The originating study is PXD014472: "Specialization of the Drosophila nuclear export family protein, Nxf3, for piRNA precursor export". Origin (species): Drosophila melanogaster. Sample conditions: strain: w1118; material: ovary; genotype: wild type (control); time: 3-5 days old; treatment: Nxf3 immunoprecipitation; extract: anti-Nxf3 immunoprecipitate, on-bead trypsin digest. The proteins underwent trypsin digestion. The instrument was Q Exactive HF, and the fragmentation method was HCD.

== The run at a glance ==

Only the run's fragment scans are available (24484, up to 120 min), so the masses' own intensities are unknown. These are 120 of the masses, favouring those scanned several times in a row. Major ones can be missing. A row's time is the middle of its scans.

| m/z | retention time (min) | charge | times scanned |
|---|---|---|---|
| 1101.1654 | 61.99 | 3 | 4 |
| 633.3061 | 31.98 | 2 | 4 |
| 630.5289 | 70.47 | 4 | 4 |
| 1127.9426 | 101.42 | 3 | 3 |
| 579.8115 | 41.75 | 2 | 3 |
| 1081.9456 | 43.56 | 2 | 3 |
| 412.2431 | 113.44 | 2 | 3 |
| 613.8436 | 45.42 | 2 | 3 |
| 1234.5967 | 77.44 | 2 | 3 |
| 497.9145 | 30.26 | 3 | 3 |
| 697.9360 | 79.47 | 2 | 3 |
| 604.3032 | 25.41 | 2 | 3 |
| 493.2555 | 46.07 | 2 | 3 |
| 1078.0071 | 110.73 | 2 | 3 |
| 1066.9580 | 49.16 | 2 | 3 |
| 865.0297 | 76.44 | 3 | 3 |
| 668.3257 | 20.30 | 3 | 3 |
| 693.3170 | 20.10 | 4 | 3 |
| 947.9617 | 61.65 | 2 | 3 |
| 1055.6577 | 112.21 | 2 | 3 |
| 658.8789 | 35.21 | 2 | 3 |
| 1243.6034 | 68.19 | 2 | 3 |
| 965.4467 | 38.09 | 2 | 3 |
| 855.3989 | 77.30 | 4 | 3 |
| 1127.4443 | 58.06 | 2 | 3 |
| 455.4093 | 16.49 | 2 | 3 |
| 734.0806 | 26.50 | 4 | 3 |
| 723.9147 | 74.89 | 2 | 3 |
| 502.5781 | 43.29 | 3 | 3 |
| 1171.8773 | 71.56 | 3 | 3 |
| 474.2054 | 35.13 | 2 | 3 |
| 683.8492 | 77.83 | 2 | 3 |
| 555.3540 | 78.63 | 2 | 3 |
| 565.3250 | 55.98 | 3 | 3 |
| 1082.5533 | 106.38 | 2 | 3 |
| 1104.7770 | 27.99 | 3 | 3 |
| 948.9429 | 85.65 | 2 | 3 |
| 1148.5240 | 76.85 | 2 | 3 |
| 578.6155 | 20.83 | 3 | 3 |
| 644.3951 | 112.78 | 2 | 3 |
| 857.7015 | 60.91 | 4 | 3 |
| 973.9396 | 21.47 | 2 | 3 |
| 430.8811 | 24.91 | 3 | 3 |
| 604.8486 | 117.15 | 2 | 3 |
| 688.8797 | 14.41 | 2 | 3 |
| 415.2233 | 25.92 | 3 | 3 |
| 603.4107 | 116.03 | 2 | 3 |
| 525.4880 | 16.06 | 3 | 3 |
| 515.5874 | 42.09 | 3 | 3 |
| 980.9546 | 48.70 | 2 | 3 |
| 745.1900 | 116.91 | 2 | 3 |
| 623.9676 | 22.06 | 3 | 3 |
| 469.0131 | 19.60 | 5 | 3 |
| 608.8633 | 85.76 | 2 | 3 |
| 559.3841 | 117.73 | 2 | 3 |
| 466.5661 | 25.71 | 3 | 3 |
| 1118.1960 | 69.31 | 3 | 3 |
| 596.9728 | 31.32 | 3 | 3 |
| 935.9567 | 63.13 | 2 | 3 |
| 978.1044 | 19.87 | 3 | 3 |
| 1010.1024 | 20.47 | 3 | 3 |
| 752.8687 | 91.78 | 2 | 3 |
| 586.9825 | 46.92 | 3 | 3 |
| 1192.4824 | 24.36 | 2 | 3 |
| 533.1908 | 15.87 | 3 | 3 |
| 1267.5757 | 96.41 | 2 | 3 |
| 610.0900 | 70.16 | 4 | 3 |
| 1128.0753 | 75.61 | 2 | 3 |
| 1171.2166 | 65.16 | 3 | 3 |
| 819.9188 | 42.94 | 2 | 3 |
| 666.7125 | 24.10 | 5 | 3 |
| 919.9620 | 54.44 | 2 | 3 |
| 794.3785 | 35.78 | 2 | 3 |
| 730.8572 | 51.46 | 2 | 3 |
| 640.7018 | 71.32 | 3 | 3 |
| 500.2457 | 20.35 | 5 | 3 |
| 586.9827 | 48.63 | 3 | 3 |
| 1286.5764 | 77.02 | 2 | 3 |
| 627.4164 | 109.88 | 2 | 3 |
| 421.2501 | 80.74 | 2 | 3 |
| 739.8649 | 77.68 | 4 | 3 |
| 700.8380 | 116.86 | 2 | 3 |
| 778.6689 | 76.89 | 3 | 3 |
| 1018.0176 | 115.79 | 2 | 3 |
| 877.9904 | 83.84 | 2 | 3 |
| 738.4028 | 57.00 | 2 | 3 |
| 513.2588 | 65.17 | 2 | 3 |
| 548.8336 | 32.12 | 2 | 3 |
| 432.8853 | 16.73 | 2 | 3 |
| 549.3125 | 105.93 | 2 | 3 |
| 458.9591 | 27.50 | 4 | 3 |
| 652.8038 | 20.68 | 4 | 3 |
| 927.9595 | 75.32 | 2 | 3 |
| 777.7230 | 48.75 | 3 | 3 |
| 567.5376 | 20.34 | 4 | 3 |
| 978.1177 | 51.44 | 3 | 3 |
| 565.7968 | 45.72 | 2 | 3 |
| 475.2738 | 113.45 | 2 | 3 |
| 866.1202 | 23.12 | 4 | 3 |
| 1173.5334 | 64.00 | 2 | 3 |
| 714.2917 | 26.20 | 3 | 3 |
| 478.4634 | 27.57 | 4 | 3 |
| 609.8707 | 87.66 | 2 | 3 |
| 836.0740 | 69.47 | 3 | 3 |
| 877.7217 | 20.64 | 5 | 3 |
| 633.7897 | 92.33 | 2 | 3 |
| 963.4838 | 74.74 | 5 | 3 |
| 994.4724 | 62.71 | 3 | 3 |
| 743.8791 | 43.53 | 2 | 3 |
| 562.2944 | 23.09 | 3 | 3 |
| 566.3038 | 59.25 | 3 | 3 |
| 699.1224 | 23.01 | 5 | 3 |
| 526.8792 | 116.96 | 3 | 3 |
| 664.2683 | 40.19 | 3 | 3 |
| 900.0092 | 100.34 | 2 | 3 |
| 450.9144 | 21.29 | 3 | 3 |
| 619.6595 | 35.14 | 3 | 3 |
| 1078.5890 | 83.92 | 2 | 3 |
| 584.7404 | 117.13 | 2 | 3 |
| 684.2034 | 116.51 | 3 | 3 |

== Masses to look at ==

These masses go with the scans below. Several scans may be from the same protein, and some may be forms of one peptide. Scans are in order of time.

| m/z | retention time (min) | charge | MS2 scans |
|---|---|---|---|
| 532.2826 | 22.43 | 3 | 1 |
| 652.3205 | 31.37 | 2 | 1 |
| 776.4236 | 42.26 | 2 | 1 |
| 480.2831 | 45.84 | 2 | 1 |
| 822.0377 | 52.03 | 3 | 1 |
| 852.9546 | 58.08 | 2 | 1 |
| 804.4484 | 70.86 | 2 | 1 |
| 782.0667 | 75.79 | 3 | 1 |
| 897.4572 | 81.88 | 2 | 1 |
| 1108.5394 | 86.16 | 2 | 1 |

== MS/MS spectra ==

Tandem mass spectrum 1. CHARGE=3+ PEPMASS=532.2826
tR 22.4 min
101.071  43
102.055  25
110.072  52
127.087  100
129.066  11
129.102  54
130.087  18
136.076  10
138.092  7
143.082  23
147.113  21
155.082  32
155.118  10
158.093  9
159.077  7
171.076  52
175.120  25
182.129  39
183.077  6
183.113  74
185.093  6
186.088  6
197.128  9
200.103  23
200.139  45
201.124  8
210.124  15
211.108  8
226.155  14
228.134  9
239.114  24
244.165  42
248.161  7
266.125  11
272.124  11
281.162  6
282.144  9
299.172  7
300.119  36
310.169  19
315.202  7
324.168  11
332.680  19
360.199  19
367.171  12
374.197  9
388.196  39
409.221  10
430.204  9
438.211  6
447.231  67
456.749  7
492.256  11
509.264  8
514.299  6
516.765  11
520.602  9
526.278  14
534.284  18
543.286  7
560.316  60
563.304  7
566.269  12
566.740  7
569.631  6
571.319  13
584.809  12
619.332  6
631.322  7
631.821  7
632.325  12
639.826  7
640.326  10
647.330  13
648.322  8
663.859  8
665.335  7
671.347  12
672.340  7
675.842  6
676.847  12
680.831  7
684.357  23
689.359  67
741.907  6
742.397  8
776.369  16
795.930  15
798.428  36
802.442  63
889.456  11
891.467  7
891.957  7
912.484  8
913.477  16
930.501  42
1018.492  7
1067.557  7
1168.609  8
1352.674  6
Shortlist:
  QVAQTHQIEISGQR (confidence 0.99)
Protein: Replication factor C subunit 3 (RfC38, Q7KLW6)
Fragment ions:
ion	m/z
internal-IS-H2O	183.113
y4	447.231
y6	689.359
y7	802.442
y5	560.316
immonium H	110.072
a2	200.139
a1	101.071
y8	930.501
b7-H2O++	388.196
y1	175.120
immonium E	102.055
internal-TH	239.114
y12++	684.357
internal-AQ	200.103
y3	360.199
y9++	534.284
y8-NH3	913.477
b7-NH3	776.369
b2-H2O	210.124
precursor-H2O+++	526.278
b6-H2O	647.330
y10++	584.809
y6-H2O	671.347
internal-QTH	367.171
b6-H2O++	324.168
internal-HQ	266.125
b8-NH3	889.456
b4-H2O	409.221
y11-NH3++	640.326
y1-NH3	158.093
b2	228.134
b3-NH3	282.144
y4-NH3	430.204
y8-H2O	912.484
b2-NH3	211.108
internal-IS	201.124
y10	1168.609
b9-H2O++	509.264
y8-H2O++	456.749
y9	1067.557
b3	299.172
b6	665.335
y11-H2O++	639.826
b9-NH3	1018.492
y5-NH3	543.286
y12-NH3++	675.842
internal-GQ	186.088
b3-H2O	281.162
internal-AQTH	438.211

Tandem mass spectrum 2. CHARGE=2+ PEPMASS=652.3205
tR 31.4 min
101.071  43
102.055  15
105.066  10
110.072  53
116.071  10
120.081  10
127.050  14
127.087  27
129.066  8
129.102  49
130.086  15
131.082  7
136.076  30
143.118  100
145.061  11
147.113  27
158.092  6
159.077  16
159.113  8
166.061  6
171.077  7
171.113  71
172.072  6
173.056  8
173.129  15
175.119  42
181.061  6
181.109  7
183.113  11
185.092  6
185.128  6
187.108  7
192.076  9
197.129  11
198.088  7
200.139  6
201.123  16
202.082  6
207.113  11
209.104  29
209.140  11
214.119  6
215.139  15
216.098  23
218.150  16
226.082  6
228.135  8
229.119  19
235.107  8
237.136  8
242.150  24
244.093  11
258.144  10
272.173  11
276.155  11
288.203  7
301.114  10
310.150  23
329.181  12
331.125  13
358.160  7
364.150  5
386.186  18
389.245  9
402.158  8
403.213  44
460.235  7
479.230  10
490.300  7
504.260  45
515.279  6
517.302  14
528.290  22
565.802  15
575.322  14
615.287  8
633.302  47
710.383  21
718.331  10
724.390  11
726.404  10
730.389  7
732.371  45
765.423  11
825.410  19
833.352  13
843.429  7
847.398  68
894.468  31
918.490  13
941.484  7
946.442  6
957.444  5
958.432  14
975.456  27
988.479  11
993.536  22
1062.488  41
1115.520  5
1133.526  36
Shortlist:
  GIASQDVETPMR (confidence 0.99)
Protein: DNA replication licensing factor MCM4 (dpa, Q26454)
Fragment ions:
ion	m/z
a2	143.118
b2	171.113
y7	847.398
y5	633.302
y6	732.371
y4	504.260
y3	403.213
immonium Q	101.071
y1	175.119
y9	1062.488
y10	1133.526
y8	975.456
b3	242.150
y3-NH3	386.186
immonium E	102.055
y8-NH3	958.432
internal-SQD	331.125
b4	329.181
y8-H2O++	479.230
y5-H2O	615.287
y1-NH3	158.092
y8-H2O	957.444
y10-H2O	1115.520

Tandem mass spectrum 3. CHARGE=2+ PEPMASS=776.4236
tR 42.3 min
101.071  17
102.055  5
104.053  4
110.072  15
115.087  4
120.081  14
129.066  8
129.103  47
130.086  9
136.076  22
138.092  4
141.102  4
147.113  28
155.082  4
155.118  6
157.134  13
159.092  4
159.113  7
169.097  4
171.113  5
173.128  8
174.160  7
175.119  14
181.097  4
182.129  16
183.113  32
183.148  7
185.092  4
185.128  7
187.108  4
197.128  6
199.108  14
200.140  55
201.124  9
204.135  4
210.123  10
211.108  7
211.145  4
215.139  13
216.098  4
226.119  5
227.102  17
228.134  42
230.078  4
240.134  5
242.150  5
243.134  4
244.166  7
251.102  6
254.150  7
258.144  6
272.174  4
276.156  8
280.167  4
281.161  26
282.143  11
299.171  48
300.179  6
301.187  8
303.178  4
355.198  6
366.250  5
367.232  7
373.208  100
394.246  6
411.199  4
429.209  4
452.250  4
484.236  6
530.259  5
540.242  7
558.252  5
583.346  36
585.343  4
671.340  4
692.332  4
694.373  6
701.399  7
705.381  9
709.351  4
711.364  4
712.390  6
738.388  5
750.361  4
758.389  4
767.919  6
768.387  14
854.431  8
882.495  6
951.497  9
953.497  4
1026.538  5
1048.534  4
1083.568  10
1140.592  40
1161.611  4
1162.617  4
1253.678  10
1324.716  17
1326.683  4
Shortlist:
  QVAIGGGSGLEPIPEK (confidence 0.99)
Protein: DNA replication licensing factor MCM4 (dpa, Q26454)
Fragment ions:
ion	m/z
y3	373.208
a2	200.140
b3	299.171
y1-H2O	129.103
b2	228.134
y12	1140.592
y5	583.346
y1	147.113
b3-H2O	281.161
internal-EP	227.102
y14	1324.716
a1	101.071
internal-EP-CO	199.108
internal-LE-CO	215.139
internal-AI-CO	157.134
b3-NH3	282.143
b2-H2O	210.123
y11	1083.568
y13	1253.678
y1-NH3	130.086
b11-H2O	951.497
y2	276.156
b2-NH3	211.108
internal-PI-CO	183.148
internal-AI	185.128
y3-H2O	355.198
y2-H2O	258.144
y6-H2O	694.373
b4-H2O	394.246
y6	712.390
y8	882.495
immonium E	102.055
internal-VA	171.113
internal-AIG	242.150
b13-NH3	1162.617
internal-PI	211.145
internal-LE	243.134
b12-H2O	1048.534
b5-NH3	452.250

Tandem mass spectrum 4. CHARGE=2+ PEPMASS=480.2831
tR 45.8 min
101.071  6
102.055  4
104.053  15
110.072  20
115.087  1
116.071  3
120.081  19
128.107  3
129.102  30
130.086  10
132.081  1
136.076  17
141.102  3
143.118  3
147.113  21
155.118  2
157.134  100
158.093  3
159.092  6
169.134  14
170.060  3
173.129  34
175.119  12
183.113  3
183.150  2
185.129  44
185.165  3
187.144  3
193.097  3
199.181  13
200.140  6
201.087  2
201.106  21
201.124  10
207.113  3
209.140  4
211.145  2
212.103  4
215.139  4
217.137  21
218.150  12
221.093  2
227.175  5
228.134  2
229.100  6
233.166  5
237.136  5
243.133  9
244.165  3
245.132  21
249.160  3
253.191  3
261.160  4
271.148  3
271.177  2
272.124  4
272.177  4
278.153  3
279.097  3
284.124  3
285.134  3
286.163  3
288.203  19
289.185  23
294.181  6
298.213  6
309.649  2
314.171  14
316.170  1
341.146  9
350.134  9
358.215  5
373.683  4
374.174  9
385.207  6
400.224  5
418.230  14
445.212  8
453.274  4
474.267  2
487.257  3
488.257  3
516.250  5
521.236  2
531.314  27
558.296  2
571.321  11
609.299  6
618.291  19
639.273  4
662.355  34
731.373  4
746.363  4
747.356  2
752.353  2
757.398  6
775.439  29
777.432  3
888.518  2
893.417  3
Shortlist:
  ALLMLEAAK (confidence 0.99)
Protein: Replication factor C subunit 3 (RfC38, Q7KLW6)
Fragment ions:
ion	m/z
a2	157.134
b2	185.129
y6	662.355
y1-H2O	129.102
y7	775.439
y5	531.314
y3	289.185
internal-LM-CO	217.137
y4-NH3++	201.106
internal-LM	245.132
y1	147.113
immonium M	104.053
y4	418.230
internal-LEA	314.171
internal-LL-CO	199.181
y2	218.150
y1-NH3	130.086
y2-NH3	201.124
internal-MLE	374.174
internal-LE	243.133
internal-MLEA	445.212
b3	298.213
y2-H2O	200.140
internal-LEAA	385.207
internal-LLM	358.215
internal-LL	227.175
y4-H2O	400.224
immonium E	102.055
internal-LE-CO	215.139
internal-EAA	272.124
internal-LMLE	487.257
internal-EA	201.087
y3-H2O	271.177
y8	888.518

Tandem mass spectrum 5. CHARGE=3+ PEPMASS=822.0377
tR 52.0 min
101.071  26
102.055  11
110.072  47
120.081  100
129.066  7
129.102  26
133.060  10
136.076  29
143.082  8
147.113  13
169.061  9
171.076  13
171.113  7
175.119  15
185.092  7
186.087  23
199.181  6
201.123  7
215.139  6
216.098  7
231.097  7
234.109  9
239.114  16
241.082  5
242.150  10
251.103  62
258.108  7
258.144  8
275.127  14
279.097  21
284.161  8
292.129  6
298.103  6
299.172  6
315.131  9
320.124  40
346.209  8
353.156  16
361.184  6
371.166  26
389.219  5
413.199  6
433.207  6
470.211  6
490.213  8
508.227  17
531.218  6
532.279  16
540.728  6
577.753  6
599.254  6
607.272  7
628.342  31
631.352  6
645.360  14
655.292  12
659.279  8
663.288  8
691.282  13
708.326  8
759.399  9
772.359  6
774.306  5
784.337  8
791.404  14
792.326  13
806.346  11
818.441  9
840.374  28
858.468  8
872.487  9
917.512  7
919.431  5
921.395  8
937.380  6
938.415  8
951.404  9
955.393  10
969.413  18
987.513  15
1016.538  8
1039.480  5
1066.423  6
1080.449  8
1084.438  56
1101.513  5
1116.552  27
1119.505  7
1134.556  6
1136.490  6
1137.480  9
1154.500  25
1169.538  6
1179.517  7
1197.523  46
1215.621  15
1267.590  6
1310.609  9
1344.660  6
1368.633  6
Shortlist:
  DYFGAHTYELLGQEGQFHHTN (confidence 0.99)
Protein: 6-phosphogluconate dehydrogenase, decarboxylating (Pgd, P41572)
Fragment ions:
ion	m/z
immonium F	120.081
a2	251.103
b9	1084.438
immonium H	110.072
b10	1197.523
immonium Y	136.076
y7	840.374
immonium Q	101.071
y3	371.166
y10	1154.500
y3++	186.087
b2	279.097
y8	969.413
y4	508.227
y3-H2O	353.156
internal-HT	239.114
internal-HH	275.127
b6	691.282
b7	792.326
y5	655.292
immonium E	102.055
b8	955.393
y1	133.060
y10-NH3	1137.480
internal-GQE	315.131
b11	1310.609
y8-H2O	951.404
y2	234.109
y9-NH3	1080.449
a6	663.288
y4-H2O	490.213
y2-H2O	216.098
b10-H2O	1179.517
internal-GA	129.066
internal-LG	171.113
internal-QE	258.108
b9-H2O	1066.423
y10-H2O	1136.490
internal-HTYE	531.218
internal-LGQ	299.172
b10++	599.254
b8-H2O	937.380
y10++	577.753
y9-NH3++	540.728
y11	1267.590
internal-GQFH	470.211

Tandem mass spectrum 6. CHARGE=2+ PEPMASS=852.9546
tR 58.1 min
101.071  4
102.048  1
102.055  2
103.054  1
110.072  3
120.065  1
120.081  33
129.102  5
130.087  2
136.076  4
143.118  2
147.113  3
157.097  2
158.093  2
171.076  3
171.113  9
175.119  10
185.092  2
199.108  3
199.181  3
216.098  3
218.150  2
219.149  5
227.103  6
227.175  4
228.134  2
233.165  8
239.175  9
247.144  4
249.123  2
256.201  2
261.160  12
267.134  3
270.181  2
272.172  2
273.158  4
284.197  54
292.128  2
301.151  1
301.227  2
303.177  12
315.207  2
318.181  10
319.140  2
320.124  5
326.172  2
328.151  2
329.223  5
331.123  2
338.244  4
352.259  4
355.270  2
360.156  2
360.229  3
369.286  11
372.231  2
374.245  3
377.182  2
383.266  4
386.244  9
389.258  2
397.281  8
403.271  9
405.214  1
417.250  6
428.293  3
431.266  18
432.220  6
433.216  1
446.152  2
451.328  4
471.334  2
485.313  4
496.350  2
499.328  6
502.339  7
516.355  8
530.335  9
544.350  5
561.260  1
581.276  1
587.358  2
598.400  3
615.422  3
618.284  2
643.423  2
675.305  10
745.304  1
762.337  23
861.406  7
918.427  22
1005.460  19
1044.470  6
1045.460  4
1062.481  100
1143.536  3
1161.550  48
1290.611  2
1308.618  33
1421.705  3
Shortlist:
  LGLLFVGSGVSGGEEGAR (confidence 0.99)
Protein: 6-phosphogluconate dehydrogenase, decarboxylating (Pgd, P41572)
Fragment ions:
ion	m/z
y12	1062.481
b3	284.197
y13	1161.550
immonium F	120.081
y14	1308.618
y8	762.337
y10	918.427
y11	1005.460
internal-GLLF	431.266
internal-LF	261.160
y3	303.177
a4	369.286
y1	175.119
y7	675.305
b2	171.113
a5	516.355
internal-LF-CO	233.165
b4	397.281
y9	861.406
y4	432.220
internal-LFVG	417.250
y12-H2O	1044.470
b5	544.350
internal-VG-CO	129.102
internal-FV-CO	219.149
y12-NH3	1045.460
internal-LL	227.175
internal-FV	247.144
y15	1421.705
y13-H2O	1143.536
internal-LL-CO	199.181
internal-LLF	374.245
a6	615.422
internal-LFV	360.229
y6	618.284
immonium E	102.055
y14-H2O	1290.611
b6	643.423
a3	256.201
a2	143.118
y1-NH3	158.093
internal-VG	157.097
internal-SGGE	331.123
y5	561.260
y8-NH3	745.304
y13++	581.276
internal-VGSG	301.151

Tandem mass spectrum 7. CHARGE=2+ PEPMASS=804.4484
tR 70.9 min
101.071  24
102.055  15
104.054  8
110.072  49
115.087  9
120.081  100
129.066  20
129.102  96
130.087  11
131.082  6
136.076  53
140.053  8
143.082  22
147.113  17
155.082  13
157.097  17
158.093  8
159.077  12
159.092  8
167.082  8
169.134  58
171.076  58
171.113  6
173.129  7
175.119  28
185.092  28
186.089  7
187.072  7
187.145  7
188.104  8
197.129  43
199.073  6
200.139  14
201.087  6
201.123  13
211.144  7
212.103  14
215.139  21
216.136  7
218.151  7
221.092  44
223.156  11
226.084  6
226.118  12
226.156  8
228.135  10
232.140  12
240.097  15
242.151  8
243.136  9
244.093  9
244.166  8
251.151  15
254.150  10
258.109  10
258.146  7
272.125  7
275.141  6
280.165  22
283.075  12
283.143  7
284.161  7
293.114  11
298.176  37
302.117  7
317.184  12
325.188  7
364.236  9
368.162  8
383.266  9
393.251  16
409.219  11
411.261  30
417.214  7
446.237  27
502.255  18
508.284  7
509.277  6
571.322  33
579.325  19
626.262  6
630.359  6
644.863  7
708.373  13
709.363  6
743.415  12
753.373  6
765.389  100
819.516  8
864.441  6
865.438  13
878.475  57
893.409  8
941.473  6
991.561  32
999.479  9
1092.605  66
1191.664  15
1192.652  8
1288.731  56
Shortlist:
  YGVPVTLIGEAVFSR (confidence 0.99)
Protein: 6-phosphogluconate dehydrogenase, decarboxylating (Pgd, P41572)
Fragment ions:
ion	m/z
y7	765.389
immonium F	120.081
y10	1092.605
y8	878.475
y12	1288.731
immonium Y	136.076
b2	221.092
internal-PVT	298.176
y9	991.561
internal-PVTL	411.261
y1	175.119
internal-PVT-H2O	280.165
y5	579.325
y11	1191.664
immonium E	102.055
internal-GEA-H2O	240.097
y6	708.373
y3	409.219
internal-GVP	254.150
internal-GEA	258.109
y1-NH3	158.093
y12++	644.863
b4	417.214
y4	508.284

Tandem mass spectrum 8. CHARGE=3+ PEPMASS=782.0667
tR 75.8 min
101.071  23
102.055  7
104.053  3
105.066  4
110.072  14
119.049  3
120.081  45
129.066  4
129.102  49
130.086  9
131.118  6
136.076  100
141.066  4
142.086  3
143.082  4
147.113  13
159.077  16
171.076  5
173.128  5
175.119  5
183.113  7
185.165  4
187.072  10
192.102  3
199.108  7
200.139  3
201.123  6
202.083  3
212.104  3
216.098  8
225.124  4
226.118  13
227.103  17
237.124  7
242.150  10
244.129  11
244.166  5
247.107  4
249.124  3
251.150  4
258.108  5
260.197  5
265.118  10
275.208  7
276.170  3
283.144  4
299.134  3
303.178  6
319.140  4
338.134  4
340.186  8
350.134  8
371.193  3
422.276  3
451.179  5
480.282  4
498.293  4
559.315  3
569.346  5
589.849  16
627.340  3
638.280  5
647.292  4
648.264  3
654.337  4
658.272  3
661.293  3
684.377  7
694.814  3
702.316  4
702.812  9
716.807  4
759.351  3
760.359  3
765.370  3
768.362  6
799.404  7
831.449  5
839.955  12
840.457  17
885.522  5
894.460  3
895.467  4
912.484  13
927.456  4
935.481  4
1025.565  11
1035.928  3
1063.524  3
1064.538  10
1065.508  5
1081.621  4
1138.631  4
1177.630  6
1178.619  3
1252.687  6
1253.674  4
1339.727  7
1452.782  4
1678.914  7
Shortlist:
  DAYTSQPELSNLLLDDFFKK (confidence 0.99)
Protein: 6-phosphogluconate dehydrogenase, decarboxylating (Pgd, P41572)
Fragment ions:
ion	m/z
immonium Y	136.076
y1-H2O	129.102
immonium F	120.081
immonium Q	101.071
y14++ 13C	840.457
internal-PE	227.103
a2	159.077
y7	912.484
y1	147.113
internal-QP	226.118
y14++	839.955
y8	1025.565
b2	187.072
internal-YT	265.118
y1-NH3	130.086
internal-PEL	340.186
b3	350.134
internal-SQ	216.098
y5	684.377
internal-YT-CO	237.124
y6	799.404
internal-LS-H2O	183.113
internal-PE-CO	199.108
immonium E	102.055
y14	1678.914
y2	275.208
y11	1339.727
y10	1252.687
internal-LS	201.123
y4	569.346
b4	451.179
y14-NH3++	831.449
internal-LS-CO	173.128
y7-NH3	895.467
internal-YT-H2O	247.107
internal-SN	202.083
b6-H2O	648.264
internal-FK	276.170
y7-H2O	894.460
y3	422.276

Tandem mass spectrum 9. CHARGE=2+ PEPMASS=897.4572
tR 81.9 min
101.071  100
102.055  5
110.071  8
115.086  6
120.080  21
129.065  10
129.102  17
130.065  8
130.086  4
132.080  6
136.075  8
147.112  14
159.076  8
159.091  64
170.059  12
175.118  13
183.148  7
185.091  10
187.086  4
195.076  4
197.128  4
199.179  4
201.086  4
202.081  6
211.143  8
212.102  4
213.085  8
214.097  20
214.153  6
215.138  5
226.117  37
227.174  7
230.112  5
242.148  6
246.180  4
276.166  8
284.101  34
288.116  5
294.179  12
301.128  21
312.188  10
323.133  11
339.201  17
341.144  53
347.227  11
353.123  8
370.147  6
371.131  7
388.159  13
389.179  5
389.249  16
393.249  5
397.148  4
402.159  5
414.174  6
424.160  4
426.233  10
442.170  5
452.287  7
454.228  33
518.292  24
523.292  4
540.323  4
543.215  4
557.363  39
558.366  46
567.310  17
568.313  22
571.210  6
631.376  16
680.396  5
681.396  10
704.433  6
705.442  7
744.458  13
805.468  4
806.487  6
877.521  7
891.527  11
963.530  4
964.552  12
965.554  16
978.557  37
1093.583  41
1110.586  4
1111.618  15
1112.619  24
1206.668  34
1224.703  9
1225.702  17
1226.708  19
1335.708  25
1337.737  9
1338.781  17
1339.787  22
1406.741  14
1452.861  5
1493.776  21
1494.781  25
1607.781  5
Shortlist:
  WNSAELDSFLIEITR (confidence 0.99)
Protein: 6-phosphogluconate dehydrogenase, decarboxylating (Pgd, P41572)
Fragment ions:
ion	m/z
immonium W	159.091
y9	1093.583
y8	978.557
b2-NH3	284.101
y10	1206.668
y11	1335.708
y13 13C	1494.781
y4	518.292
immonium F	120.080
y13	1493.776
b2	301.128
y3	389.249
y5	631.376
y12	1406.741
y6	744.458
y1	175.118
b3	388.159
y7	891.527
y2	276.166
b3-NH3	371.131
b5-NH3	571.210
b3-H2O	370.147
internal-NSAE	402.159
internal-SAE	288.116
b4-NH3	442.170
immonium E	102.055

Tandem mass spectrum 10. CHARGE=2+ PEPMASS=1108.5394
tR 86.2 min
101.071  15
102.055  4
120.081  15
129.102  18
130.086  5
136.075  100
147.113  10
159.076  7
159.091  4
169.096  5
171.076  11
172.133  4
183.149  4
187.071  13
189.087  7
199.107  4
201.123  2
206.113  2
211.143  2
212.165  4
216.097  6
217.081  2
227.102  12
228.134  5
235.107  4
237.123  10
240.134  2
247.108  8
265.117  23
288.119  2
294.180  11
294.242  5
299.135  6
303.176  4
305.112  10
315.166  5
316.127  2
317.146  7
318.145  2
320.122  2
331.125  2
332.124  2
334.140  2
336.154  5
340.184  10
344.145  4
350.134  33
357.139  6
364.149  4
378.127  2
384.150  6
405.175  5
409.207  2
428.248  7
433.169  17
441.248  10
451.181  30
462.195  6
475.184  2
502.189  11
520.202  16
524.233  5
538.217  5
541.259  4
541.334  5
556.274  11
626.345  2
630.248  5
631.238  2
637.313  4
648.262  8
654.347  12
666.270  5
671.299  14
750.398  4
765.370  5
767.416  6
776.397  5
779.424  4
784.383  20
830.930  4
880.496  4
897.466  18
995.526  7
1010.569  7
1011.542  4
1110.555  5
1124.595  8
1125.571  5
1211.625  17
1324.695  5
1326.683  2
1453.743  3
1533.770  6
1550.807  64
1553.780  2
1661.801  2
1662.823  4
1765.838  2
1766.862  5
Compared with scan 8, the neutral mass is about 128.11 Da lighter. Shared peaks include scan 8's b2, b3, b4 and y1. Moved by the same mass: that scan's y5 to 556.274 (y4 here), y6 to 671.299 (y5 here), y7 to 784.383 (y6 here), y8 to 897.466 (y7 here), y10 to 1124.595 (y9 here).
Shortlist:
  DAYTSQPELSNLLLDDFFK (confidence 0.99)
Protein: 6-phosphogluconate dehydrogenase, decarboxylating (Pgd, P41572)
Fragment ions:
ion	m/z
immonium Y	136.075
y13	1550.807
b3	350.134
b4	451.181
internal-YT	265.117
y6	784.383
y7	897.466
y1-H2O	129.102
b4-H2O	433.169
y10	1211.625
b5-H2O	520.202
immonium Q	101.071
immonium F	120.081
y5	671.299
b2	187.071
internal-PE	227.102
y11-NH3++	654.347
y4	556.274
y2	294.180
internal-TS-H2O	171.076
y1	147.113
internal-PEL	340.184
internal-YT-CO	237.123
y3	441.248
internal-YT-H2O	247.108
b6-H2O	648.262
y9	1124.595
internal-TS	189.087
internal-TSQ	317.146
internal-LSNL	428.248
a2	159.076
y13-NH3	1533.770
internal-SQ	216.097
internal-TSQ-H2O	299.135
internal-LSN	315.166
internal-AYT	336.154
y11	1324.695
b6	666.270
internal-NL	228.134
y1-NH3	130.086
b5	538.217
internal-AY	235.107
immonium E	102.055
y14-H2O++	830.930
internal-LDD	344.145
internal-PELSN	541.259
internal-PE-CO	199.107
y12	1453.743
internal-AYT-H2O	318.145
internal-LS	201.123
b3-H2O	332.124
internal-DDF	378.127

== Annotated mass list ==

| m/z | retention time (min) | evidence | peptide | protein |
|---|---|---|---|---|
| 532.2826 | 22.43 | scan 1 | QVAQTHQIEISGQR | RfC38 |
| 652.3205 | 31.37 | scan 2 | GIASQDVETPMR | dpa |
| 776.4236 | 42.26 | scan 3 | QVAIGGGSGLEPIPEK | dpa |
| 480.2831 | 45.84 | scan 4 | ALLMLEAAK | RfC38 |
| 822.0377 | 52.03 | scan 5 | DYFGAHTYELLGQEGQFHHTN | Pgd |
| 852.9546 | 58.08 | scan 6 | LGLLFVGSGVSGGEEGAR | Pgd |
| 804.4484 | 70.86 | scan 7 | YGVPVTLIGEAVFSR | Pgd |
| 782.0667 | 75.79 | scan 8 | DAYTSQPELSNLLLDDFFKK | Pgd |
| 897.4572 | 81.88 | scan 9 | WNSAELDSFLIEITR | Pgd |
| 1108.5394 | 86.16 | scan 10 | DAYTSQPELSNLLLDDFFK | Pgd |

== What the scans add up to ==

- Scans 1 and 4: 2 peptides of Replication factor C subunit 3 (RfC38, Q7KLW6). These scans cover residues 153-166 and 265-273 of its 395 residues.
- Scans 2 and 3: 2 peptides of DNA replication licensing factor MCM4 (dpa, Q26454). These scans cover residues 25-36 and 120-135 of its 866 residues.
- Scans 5, 6, 7, 8, 9 and 10: 6 peptides of 6-phosphogluconate dehydrogenase, decarboxylating (Pgd, P41572). These scans cover residues 120-137, 222-236, 272-286, 376-395 and 446-466 of its 481 residues.